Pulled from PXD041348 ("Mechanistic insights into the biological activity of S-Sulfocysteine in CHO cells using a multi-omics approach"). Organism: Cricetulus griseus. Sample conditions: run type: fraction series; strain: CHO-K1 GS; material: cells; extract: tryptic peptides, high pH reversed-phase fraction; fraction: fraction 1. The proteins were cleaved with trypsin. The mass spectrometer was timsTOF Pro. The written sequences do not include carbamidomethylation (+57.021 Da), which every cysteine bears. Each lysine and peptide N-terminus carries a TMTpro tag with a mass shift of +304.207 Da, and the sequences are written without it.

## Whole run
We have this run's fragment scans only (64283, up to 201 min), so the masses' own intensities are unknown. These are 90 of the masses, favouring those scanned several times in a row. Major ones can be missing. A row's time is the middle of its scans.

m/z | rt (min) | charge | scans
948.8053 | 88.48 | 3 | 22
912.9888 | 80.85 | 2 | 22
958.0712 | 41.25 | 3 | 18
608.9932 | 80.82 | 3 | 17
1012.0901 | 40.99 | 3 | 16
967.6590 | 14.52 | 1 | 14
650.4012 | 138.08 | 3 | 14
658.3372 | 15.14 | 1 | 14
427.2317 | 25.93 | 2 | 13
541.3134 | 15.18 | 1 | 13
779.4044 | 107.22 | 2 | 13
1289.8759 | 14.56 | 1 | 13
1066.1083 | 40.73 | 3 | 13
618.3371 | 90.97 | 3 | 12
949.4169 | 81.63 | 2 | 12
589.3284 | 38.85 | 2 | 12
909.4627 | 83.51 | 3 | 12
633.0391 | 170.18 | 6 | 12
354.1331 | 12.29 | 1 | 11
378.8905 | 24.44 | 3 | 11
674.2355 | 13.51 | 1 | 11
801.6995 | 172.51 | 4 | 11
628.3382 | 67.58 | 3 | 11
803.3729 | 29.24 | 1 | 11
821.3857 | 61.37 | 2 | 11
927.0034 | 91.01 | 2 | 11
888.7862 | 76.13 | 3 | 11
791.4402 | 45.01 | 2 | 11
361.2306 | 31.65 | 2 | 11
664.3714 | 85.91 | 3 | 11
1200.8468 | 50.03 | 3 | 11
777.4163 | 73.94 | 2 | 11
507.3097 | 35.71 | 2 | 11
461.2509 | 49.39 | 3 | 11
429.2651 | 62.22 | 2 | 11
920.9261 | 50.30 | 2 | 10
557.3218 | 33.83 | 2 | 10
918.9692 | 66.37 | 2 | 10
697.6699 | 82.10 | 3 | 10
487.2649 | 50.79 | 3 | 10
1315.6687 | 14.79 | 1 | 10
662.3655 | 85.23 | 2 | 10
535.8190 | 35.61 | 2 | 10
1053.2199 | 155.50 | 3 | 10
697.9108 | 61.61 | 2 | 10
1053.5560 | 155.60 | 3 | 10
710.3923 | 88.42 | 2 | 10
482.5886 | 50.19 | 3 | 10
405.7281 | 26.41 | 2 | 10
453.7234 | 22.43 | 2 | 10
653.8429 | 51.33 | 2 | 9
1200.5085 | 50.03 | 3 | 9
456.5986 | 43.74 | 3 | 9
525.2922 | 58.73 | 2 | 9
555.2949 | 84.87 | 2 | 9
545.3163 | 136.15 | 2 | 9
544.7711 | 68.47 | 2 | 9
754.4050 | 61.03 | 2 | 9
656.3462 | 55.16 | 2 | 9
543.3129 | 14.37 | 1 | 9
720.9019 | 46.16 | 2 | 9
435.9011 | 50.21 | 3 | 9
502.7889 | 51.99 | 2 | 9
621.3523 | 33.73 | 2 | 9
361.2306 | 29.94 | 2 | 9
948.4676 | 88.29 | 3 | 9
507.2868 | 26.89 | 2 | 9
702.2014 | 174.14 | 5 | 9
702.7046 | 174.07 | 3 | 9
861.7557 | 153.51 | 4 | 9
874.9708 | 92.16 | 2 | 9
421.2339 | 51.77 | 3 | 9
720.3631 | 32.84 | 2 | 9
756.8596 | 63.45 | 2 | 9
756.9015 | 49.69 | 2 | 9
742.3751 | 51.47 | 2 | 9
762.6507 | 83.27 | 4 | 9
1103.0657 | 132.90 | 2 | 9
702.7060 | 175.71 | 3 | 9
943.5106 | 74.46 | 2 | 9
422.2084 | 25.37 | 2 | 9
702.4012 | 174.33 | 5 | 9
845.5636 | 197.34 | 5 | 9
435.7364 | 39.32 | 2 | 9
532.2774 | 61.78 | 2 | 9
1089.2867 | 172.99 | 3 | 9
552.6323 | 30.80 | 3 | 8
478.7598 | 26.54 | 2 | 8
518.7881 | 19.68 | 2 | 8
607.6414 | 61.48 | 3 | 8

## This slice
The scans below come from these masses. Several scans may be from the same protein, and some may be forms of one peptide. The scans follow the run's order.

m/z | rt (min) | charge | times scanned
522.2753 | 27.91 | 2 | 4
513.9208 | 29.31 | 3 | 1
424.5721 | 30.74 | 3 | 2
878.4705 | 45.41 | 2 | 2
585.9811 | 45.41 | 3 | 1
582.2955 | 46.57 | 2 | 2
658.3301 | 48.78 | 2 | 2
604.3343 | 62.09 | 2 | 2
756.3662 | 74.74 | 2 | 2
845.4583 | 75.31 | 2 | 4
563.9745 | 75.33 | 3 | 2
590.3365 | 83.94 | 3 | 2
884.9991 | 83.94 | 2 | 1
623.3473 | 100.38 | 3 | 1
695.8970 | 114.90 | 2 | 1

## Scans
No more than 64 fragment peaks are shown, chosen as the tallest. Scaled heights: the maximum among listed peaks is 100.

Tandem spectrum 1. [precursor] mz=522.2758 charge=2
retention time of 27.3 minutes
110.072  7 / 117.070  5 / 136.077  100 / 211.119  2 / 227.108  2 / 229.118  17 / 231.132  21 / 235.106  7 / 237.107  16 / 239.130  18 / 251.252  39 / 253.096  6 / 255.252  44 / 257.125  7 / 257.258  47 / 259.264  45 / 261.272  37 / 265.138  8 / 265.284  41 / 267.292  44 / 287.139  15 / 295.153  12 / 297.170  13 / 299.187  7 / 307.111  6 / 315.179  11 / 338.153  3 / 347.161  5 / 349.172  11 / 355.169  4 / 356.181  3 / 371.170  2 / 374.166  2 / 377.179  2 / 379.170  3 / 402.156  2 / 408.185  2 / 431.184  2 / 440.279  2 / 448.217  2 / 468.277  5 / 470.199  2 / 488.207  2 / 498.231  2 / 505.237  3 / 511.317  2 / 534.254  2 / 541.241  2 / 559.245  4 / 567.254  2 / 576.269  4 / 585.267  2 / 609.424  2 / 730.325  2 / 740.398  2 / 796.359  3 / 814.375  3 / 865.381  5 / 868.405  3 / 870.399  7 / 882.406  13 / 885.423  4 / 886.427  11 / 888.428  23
Possible identities:
1. YAGGSER, medium
Source protein: NSFL1 cofactor p47 (Nsfl1c, G3H6Y6), if the peptide is right
Annotation: 448.217 is y4, 505.237 is y5, 576.269 is y6, 468.277 is b1, 740.398 is b5, 287.139 is y2-17, 374.166 is y3-17, 431.184 is y4-17, 488.207 is y5-17, 559.245 is y6-17, 440.279 is a1, 511.317 is a2, 136.077 is Imm-Y

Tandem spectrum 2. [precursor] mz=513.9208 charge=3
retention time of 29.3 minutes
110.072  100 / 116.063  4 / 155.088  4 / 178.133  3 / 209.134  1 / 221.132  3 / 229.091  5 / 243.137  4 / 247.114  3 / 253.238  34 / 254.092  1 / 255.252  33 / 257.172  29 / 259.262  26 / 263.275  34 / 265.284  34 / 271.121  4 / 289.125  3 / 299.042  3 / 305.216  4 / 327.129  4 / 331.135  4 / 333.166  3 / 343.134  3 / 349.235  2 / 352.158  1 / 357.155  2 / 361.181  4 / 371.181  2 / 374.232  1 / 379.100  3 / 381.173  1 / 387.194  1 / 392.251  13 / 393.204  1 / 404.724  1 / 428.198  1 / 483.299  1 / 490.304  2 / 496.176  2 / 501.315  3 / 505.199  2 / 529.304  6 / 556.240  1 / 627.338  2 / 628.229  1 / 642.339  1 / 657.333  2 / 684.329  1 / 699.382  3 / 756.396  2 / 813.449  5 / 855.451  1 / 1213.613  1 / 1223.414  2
Possible identities:
1. SHLGNVHDQDN, fairly high
Source protein: PEST proteolytic signal-containing nuclear protein (Pcnp, A0A9J7JP96)
Annotation: 628.229 is y5, 392.251 is b1, 529.304 is b2, 813.449 is b5, 501.315 is a2, 496.176 is int. HDQD, 110.072 is Imm-H, 305.216 is intact tag

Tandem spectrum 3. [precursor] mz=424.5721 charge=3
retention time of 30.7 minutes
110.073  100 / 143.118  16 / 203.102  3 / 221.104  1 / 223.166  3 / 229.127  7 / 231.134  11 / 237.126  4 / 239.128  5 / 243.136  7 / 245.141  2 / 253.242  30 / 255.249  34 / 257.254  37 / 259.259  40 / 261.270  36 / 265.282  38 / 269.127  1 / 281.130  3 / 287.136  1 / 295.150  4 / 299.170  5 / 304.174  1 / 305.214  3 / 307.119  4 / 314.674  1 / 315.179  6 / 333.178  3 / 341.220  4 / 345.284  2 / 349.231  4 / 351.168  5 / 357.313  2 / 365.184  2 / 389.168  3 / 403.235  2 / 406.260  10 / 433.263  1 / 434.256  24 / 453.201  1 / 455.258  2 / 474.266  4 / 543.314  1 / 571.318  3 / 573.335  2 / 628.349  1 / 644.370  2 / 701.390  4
Possible identities:
1. EHGAVAVER, high
Source protein: NSFL1 cofactor p47 (Nsfl1c, G3H6Y6)
Annotation: 403.235 is y3, 474.266 is y4, 573.335 is y5, 644.370 is y6, 701.390 is y7, 434.256 is b1, 571.318 is b2, 628.349 is b3, 314.674 is b3(2+), 287.136 is y2-17, 229.127 is y4-17(2+), 406.260 is a1, 543.314 is a2, 299.170 is int. GAVA, 341.220 is int. AVAV, 110.073 is Imm-H, 305.214 is intact tag

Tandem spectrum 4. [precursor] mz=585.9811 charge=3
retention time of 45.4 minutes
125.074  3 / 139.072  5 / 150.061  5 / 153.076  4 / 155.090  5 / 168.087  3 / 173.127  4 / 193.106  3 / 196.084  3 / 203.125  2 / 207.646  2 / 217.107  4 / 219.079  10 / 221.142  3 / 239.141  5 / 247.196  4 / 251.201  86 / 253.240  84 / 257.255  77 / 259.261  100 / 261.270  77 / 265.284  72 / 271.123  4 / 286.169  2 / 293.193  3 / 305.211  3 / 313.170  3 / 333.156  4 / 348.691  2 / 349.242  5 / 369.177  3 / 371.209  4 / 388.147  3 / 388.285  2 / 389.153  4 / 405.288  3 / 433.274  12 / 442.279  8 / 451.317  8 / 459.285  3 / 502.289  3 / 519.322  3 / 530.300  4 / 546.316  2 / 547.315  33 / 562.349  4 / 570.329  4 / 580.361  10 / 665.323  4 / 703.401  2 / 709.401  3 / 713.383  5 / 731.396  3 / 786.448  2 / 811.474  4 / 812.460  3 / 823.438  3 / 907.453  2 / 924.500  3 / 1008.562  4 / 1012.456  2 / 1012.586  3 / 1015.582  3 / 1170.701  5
Possible identities:
1. QNPSTTNEEK, fairly high
Source protein: WW domain-binding protein 4 (H671_1g3622, A0A061IJV5)
Annotation: 451.317 is y1, 580.361 is y2, 709.401 is y3, 823.438 is y4, 924.500 is y5, 433.274 is b1, 547.315 is b2, 731.396 is b4, 562.349 is y2-18, 907.453 is y5-17, 713.383 is b4-18, 519.322 is a2, 703.401 is a4, 305.211 is intact tag

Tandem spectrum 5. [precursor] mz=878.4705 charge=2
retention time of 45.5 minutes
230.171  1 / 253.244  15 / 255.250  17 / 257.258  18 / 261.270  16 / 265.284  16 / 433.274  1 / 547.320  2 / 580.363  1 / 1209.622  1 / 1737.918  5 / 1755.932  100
Same neutral mass as scan 4, in a different charge state and at about the same time. The peaks in common include that scan's b1, b2 and y2.
Possible identities:
1. QNPSTTNEEK, fairly high
Source protein: WW domain-binding protein 4 (H671_1g3622, A0A061IJV5)
Annotation: 580.363 is y2, 1209.622 is y8, 433.274 is b1, 547.320 is b2, 1755.932 is prec

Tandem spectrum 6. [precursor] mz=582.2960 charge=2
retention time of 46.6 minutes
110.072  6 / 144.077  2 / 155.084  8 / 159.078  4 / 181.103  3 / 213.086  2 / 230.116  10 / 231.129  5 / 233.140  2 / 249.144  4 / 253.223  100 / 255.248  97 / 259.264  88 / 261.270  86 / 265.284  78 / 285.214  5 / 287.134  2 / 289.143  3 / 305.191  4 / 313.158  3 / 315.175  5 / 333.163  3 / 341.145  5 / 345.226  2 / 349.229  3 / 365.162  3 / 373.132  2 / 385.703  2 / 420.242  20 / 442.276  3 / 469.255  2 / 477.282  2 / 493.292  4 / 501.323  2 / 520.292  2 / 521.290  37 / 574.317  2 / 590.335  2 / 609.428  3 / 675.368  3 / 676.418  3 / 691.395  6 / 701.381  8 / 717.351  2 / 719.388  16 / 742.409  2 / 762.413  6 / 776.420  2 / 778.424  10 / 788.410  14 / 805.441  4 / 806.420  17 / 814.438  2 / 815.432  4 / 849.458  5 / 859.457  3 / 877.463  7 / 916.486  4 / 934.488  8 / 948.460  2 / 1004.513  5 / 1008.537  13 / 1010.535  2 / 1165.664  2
Possible identities:
1. DTPTSAGPN, high
Source protein: PEST proteolytic signal-containing nuclear protein (Pcnp, A0A9J7JP96)
Annotation: 230.116 is y2, 287.134 is y3, 420.242 is b1, 521.290 is b2, 719.388 is b4, 806.420 is b5, 877.463 is b6, 934.488 is b7, 213.086 is y2-17, 341.145 is y4-17, 701.381 is b4-18, 788.410 is b5-18, 859.457 is b6-18, 916.486 is b7-18, 493.292 is a2, 691.395 is a4, 778.424 is a5

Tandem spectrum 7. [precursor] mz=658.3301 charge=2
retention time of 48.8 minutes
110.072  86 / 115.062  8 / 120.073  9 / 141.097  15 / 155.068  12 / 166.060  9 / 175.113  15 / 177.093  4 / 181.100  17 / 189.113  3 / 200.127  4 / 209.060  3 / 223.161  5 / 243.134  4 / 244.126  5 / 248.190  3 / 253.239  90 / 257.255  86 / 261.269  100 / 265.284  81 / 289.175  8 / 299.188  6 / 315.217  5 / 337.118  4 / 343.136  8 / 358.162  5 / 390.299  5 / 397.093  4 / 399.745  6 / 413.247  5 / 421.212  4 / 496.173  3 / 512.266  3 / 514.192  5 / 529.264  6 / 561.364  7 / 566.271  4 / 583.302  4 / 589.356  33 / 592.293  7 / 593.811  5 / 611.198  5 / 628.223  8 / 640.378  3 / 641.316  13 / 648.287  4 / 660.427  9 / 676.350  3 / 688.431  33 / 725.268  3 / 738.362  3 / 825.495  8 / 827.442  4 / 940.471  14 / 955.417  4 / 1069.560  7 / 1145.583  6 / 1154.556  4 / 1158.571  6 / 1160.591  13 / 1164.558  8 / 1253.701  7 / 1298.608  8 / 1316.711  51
Possible identities: unassigned

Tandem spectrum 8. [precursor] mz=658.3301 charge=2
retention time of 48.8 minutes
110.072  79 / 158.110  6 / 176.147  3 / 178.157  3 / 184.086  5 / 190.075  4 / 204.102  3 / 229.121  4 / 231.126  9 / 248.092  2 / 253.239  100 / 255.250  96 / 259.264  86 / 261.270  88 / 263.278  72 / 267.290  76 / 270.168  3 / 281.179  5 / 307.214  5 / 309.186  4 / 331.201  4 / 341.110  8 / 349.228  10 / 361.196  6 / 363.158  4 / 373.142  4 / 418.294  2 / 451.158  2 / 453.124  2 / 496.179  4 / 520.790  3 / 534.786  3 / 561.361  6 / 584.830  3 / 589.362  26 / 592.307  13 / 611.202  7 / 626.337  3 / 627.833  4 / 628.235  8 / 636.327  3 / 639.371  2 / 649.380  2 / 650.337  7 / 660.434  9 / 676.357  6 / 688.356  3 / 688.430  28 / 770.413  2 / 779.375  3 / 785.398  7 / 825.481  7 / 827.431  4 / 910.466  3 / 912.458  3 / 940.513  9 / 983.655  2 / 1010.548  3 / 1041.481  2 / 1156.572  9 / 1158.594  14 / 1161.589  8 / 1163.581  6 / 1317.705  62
Possible identities:
1. LGNVHDQDN, medium
Source protein: PEST proteolytic signal-containing nuclear protein (Pcnp, A0A9J7JP96), if the peptide is right
Annotation: 248.092 is y2, 628.235 is y5, 418.294 is b1, 589.362 is b3, 688.430 is b4, 825.481 is b5, 940.513 is b6, 534.786 is b7(2+), 592.307 is b8(2+), 611.202 is y5-17, 561.361 is a3, 660.434 is a4, 110.072 is Imm-H

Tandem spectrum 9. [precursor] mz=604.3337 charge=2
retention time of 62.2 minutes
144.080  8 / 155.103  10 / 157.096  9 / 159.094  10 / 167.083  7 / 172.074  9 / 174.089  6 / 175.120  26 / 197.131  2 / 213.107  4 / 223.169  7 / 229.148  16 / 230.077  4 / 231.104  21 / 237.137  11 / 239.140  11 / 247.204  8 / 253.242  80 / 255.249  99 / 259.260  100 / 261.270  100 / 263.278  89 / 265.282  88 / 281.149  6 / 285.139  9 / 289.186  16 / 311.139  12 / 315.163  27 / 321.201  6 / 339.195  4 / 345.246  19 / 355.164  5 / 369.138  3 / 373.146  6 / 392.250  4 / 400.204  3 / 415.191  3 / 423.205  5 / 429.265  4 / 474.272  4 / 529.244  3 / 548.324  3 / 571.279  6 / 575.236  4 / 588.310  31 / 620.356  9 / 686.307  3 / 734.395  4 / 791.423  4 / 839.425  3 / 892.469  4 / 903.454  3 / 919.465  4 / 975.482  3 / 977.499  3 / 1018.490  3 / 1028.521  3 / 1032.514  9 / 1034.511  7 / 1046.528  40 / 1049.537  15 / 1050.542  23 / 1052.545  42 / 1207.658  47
Possible identities:
1. SLDNGELR, medium
Source protein: NSFL1 cofactor p47 (Nsfl1c, G3H6Y6), if the peptide is right
Annotation: 175.120 is y1, 474.272 is y4, 588.310 is y5, 392.250 is b1, 620.356 is b3, 734.395 is b4, 791.423 is b5, 571.279 is y5-17, 686.307 is y6-17, 400.204 is y7-17(2+), 903.454 is b6-17, 1207.658 is prec

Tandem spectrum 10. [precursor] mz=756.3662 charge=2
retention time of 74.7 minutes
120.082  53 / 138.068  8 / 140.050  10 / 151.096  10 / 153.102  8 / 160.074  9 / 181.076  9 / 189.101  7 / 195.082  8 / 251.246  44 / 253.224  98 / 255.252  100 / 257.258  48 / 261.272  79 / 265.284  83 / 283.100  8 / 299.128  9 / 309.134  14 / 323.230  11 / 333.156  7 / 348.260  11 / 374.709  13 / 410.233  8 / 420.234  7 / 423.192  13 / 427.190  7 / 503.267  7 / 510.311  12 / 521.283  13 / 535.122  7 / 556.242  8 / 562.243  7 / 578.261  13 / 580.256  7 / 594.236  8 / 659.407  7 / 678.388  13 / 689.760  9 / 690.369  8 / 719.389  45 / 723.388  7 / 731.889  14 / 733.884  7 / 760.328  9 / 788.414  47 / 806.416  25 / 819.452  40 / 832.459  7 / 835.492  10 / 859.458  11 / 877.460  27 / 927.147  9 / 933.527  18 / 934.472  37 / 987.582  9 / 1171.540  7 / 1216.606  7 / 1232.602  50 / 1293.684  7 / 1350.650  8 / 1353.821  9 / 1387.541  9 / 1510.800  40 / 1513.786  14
Compared with scan 6, the neutral mass is about 348.14 Da heavier. Shared peaks include that scan's b1, b2, b4, b5, b6 and b7. Shifted by that mass: that scan's y2 to 578.261 (y5 here).
Possible identities:
1. DTPTSAGPNSFN, high
Source protein: PEST proteolytic signal-containing nuclear protein (Pcnp, A0A9J7JP96)
Annotation: 578.261 is y5, 420.234 is b1, 521.283 is b2, 719.389 is b4, 806.416 is b5, 877.460 is b6, 934.472 is b7, 1232.602 is b10, 503.267 is b2-18, 788.414 is b5-18, 859.458 is b6-18, 120.082 is Imm-F

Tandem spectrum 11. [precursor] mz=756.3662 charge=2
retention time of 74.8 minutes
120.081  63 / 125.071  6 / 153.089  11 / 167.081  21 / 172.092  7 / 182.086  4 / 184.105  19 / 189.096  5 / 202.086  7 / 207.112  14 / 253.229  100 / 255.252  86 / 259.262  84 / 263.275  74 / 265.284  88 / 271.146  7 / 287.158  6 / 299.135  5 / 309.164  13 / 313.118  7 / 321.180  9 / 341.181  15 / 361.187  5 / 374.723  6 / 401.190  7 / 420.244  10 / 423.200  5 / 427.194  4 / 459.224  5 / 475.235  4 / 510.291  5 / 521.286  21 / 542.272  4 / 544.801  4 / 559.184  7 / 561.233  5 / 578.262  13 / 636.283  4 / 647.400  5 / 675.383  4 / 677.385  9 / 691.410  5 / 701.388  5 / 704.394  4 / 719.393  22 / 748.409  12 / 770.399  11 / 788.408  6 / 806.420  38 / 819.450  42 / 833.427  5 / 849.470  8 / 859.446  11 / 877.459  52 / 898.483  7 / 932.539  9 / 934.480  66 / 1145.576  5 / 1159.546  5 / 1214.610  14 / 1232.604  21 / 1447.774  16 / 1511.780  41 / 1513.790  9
The same precursor as scan 10 and at about the same time. Shared peaks include scan 10's b1, b2, b4, b5, b6, b7, b10 and y5.
Possible identities:
1. DTPTSAGPNSFN, high
Source protein: PEST proteolytic signal-containing nuclear protein (Pcnp, A0A9J7JP96)
Annotation: 578.262 is y5, 420.244 is b1, 521.286 is b2, 719.393 is b4, 806.420 is b5, 877.459 is b6, 934.480 is b7, 1145.576 is b9, 1232.604 is b10, 561.233 is y5-17, 701.388 is b4-18, 788.408 is b5-18, 859.446 is b6-18, 1214.610 is b10-18, 849.470 is a6, 299.135 is int. PNS, 120.081 is Imm-F

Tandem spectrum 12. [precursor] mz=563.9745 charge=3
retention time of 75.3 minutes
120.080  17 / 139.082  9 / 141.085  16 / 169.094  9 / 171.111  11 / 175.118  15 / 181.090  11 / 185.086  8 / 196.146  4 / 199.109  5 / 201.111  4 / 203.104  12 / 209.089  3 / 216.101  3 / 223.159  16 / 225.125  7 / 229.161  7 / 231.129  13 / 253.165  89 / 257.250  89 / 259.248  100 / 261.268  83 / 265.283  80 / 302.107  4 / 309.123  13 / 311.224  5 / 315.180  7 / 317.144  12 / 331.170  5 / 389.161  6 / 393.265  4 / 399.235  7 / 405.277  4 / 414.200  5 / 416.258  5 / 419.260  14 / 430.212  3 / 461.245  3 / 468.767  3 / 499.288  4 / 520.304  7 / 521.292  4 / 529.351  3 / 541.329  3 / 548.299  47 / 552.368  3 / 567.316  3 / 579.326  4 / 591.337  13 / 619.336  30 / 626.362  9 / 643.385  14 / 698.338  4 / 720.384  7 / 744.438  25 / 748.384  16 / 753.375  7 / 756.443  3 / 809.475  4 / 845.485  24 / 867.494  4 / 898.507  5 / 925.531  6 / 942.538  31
Possible identities:
1. NEAEPTTNIQIR, high
Source protein: NSFL1 cofactor p47 (Nsfl1c, G3H6Y6)
Annotation: 175.118 is y1, 416.258 is y3, 529.351 is y4, 643.385 is y5, 744.438 is y6, 845.485 is y7, 942.538 is y8, 419.260 is b1, 548.299 is b2, 619.336 is b3, 748.384 is b4, 399.235 is y3-17, 626.362 is y5-17, 520.304 is a2, 591.337 is a3, 720.384 is a4, 317.144 is int. TTN, 414.200 is int. PTTN

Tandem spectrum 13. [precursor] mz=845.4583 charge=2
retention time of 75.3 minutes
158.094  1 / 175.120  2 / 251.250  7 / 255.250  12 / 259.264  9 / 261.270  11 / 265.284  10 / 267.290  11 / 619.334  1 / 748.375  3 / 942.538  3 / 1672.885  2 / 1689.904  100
The same neutral mass as scan 12, at another charge and at about the same time. Recurring here: that scan's b3, b4, y1 and y8.
Possible identities:
1. NEAEPTTNIQIR, fairly high
Source protein: NSFL1 cofactor p47 (Nsfl1c, G3H6Y6)
Annotation: 175.120 is y1, 942.538 is y8, 619.334 is b3, 748.375 is b4, 158.094 is y1-17, 1689.904 is prec

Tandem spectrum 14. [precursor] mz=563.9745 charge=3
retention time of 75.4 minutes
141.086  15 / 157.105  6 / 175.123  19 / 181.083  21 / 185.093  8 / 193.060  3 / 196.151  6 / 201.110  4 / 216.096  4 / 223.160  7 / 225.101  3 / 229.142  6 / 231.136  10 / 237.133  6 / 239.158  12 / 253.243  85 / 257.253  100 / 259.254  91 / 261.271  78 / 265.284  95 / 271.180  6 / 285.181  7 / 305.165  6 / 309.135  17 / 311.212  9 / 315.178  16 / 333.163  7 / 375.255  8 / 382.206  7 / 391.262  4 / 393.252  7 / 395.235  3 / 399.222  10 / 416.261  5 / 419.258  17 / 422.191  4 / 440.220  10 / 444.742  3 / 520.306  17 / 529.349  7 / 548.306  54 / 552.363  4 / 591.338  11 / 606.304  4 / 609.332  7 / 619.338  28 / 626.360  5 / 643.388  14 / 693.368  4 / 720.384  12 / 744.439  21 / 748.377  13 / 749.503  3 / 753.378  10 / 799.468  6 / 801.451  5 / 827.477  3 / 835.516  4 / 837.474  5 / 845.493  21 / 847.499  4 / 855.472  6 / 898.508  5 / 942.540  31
Same precursor as scan 12 and at about the same time. The peaks in common include that scan's b3, b4, y3, y4, y5, y6, y7 and y8.
Possible identities:
1. NEAEPTTNIQIR, high
Source protein: NSFL1 cofactor p47 (Nsfl1c, G3H6Y6)
Annotation: 416.261 is y3, 529.349 is y4, 643.388 is y5, 744.439 is y6, 845.493 is y7, 942.540 is y8, 419.258 is b1, 548.306 is b2, 619.338 is b3, 748.377 is b4, 271.180 is y2-17, 626.360 is y5-17, 827.477 is y7-18, 391.262 is a1, 520.306 is a2, 591.338 is a3, 720.384 is a4

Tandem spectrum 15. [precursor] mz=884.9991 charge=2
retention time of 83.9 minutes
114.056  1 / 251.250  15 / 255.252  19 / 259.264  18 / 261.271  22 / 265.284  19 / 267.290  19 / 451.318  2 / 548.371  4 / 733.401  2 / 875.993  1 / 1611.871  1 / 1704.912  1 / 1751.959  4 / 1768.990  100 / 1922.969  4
Possible identities:
1. ELADENQTLK, low
Source protein: NSFL1 cofactor p47 (Nsfl1c, G3H6Y6), if the peptide is right
Annotation: 451.318 is y1, 733.401 is b4, 875.993 is prec-18(2+), 1768.990 is prec

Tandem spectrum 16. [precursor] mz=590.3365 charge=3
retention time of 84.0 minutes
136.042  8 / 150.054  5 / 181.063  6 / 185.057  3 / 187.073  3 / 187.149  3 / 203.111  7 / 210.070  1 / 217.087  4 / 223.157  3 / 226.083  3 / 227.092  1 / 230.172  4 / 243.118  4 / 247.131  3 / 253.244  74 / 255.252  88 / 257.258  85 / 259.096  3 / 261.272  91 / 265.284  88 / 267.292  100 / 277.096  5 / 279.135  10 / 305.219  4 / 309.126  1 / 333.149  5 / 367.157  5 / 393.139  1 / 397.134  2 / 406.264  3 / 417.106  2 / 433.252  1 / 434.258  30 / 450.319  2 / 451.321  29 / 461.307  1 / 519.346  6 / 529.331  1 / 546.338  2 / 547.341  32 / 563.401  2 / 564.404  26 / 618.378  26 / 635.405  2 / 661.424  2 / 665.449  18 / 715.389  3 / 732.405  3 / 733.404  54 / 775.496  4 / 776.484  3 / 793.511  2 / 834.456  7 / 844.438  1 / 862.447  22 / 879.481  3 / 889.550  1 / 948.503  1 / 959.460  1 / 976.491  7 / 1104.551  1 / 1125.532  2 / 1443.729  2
Possible identities:
1. ELADENQTLK, high
Source protein: NSFL1 cofactor p47 (Nsfl1c, G3H6Y6)
Annotation: 451.321 is y1, 564.404 is y2, 665.449 is y3, 793.511 is y4, 434.258 is b1, 547.341 is b2, 618.378 is b3, 733.404 is b4, 862.447 is b5, 976.491 is b6, 1104.551 is b7, 775.496 is y4-18, 776.484 is y4-17, 889.550 is y5-18, 529.331 is b2-18, 715.389 is b4-18, 844.438 is b5-18, 959.460 is b6-17, 406.264 is a1, 519.346 is a2, 834.456 is a5

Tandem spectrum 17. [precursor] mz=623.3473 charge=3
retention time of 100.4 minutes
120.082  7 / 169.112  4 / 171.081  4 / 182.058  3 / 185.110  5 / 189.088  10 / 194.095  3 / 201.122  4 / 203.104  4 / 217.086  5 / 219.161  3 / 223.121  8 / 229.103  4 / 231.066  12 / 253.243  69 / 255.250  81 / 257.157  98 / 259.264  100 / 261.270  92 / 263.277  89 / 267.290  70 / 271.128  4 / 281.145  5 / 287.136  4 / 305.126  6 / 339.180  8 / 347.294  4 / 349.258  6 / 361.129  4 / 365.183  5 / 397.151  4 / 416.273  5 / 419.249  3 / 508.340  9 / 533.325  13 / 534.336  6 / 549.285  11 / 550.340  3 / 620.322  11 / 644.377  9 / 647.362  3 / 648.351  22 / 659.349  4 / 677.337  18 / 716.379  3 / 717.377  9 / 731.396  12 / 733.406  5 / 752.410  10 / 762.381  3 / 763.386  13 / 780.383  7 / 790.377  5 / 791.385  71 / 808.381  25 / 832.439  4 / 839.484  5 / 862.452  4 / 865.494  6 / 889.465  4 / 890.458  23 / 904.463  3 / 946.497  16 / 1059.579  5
Possible identities:
1. DEAGNVLLEDGK, high
Source protein: Semaphorin-4B (Sema4b, A0A9J7GTY8)
Annotation: 508.340 is y2, 752.410 is y4, 865.494 is y5, 549.285 is b2, 620.322 is b3, 677.337 is b4, 791.385 is b5, 890.458 is b6, 716.379 is y11-17(2+), 763.386 is a5
Another precursor seems to contribute: LDDCLGGTSEVIQR [z=3] - 533.325 is b2, 648.351 is b3, 808.381 is b4, 946.497 is y9, 1059.579 is y10

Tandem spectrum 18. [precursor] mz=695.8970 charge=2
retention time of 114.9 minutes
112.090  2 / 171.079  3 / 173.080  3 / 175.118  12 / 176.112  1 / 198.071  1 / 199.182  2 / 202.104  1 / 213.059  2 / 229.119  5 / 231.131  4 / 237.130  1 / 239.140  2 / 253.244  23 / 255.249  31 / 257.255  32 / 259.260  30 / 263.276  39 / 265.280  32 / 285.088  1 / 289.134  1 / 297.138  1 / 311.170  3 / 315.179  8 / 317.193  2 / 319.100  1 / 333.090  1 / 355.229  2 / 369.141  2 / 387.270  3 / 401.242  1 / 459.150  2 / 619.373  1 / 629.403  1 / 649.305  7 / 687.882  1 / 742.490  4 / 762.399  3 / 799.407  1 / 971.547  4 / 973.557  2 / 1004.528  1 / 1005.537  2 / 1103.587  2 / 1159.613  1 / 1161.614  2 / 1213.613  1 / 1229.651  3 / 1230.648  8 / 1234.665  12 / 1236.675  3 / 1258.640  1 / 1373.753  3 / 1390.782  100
Possible identities:
1. DNDIIEVLR, fairly high
Source protein: Bis(monoacylglycero)phosphate synthase CLN5 (Cln5, A0A8C2L8A2)
Annotation: 175.118 is y1, 387.270 is y3, 629.403 is y5, 742.490 is y6, 971.547 is y8, 649.305 is b3, 762.399 is b4, 1004.528 is b6, 1103.587 is b7, 1390.782 is prec, 1005.537 is b6 iso1

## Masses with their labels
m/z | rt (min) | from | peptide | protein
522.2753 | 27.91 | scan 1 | YAGGSER (uncertain) | Nsfl1c, if the peptide is right
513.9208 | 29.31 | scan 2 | SHLGNVHDQDN | Pcnp
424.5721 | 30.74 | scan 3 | EHGAVAVER | Nsfl1c
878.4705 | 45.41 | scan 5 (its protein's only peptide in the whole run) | QNPSTTNEEK | WW domain-binding protein 4 (A0A061IJV5) (rests on one peptide)
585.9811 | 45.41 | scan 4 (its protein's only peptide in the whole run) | QNPSTTNEEK | WW domain-binding protein 4 (A0A061IJV5) (rests on one peptide)
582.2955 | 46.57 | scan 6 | DTPTSAGPN | Pcnp
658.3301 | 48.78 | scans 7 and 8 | LGNVHDQDN (uncertain) | Pcnp, if the peptide is right
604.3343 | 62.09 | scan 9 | SLDNGELR (uncertain) | Nsfl1c, if the peptide is right
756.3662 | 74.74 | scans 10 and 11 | DTPTSAGPNSFN | Pcnp
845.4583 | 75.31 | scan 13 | NEAEPTTNIQIR | Nsfl1c
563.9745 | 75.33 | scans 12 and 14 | NEAEPTTNIQIR | Nsfl1c
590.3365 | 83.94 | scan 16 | ELADENQTLK | Nsfl1c
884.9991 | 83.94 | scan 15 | ELADENQTLK (uncertain) | Nsfl1c, if the peptide is right
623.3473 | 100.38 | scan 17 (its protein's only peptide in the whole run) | DEAGNVLLEDGK | Sema4b (rests on one peptide)
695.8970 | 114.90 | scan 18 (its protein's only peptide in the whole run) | DNDIIEVLR | Cln5 (rests on one peptide)

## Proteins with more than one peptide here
- Scans 2, 6, 10 and 11: 3 peptides of PEST proteolytic signal-containing nuclear protein (Pcnp, A0A9J7JP96). These scans cover residues 142-153 and 172-182 of its 182 residues. Scan 8 may belong here too.
- Scans 3, 12, 13, 14 and 16: 3 peptides of NSFL1 cofactor p47 (Nsfl1c, G3H6Y6). These scans cover residues 130-138, 292-303 and 349-358 of its 372 residues. Scans 1, 9 and 15 may belong here too.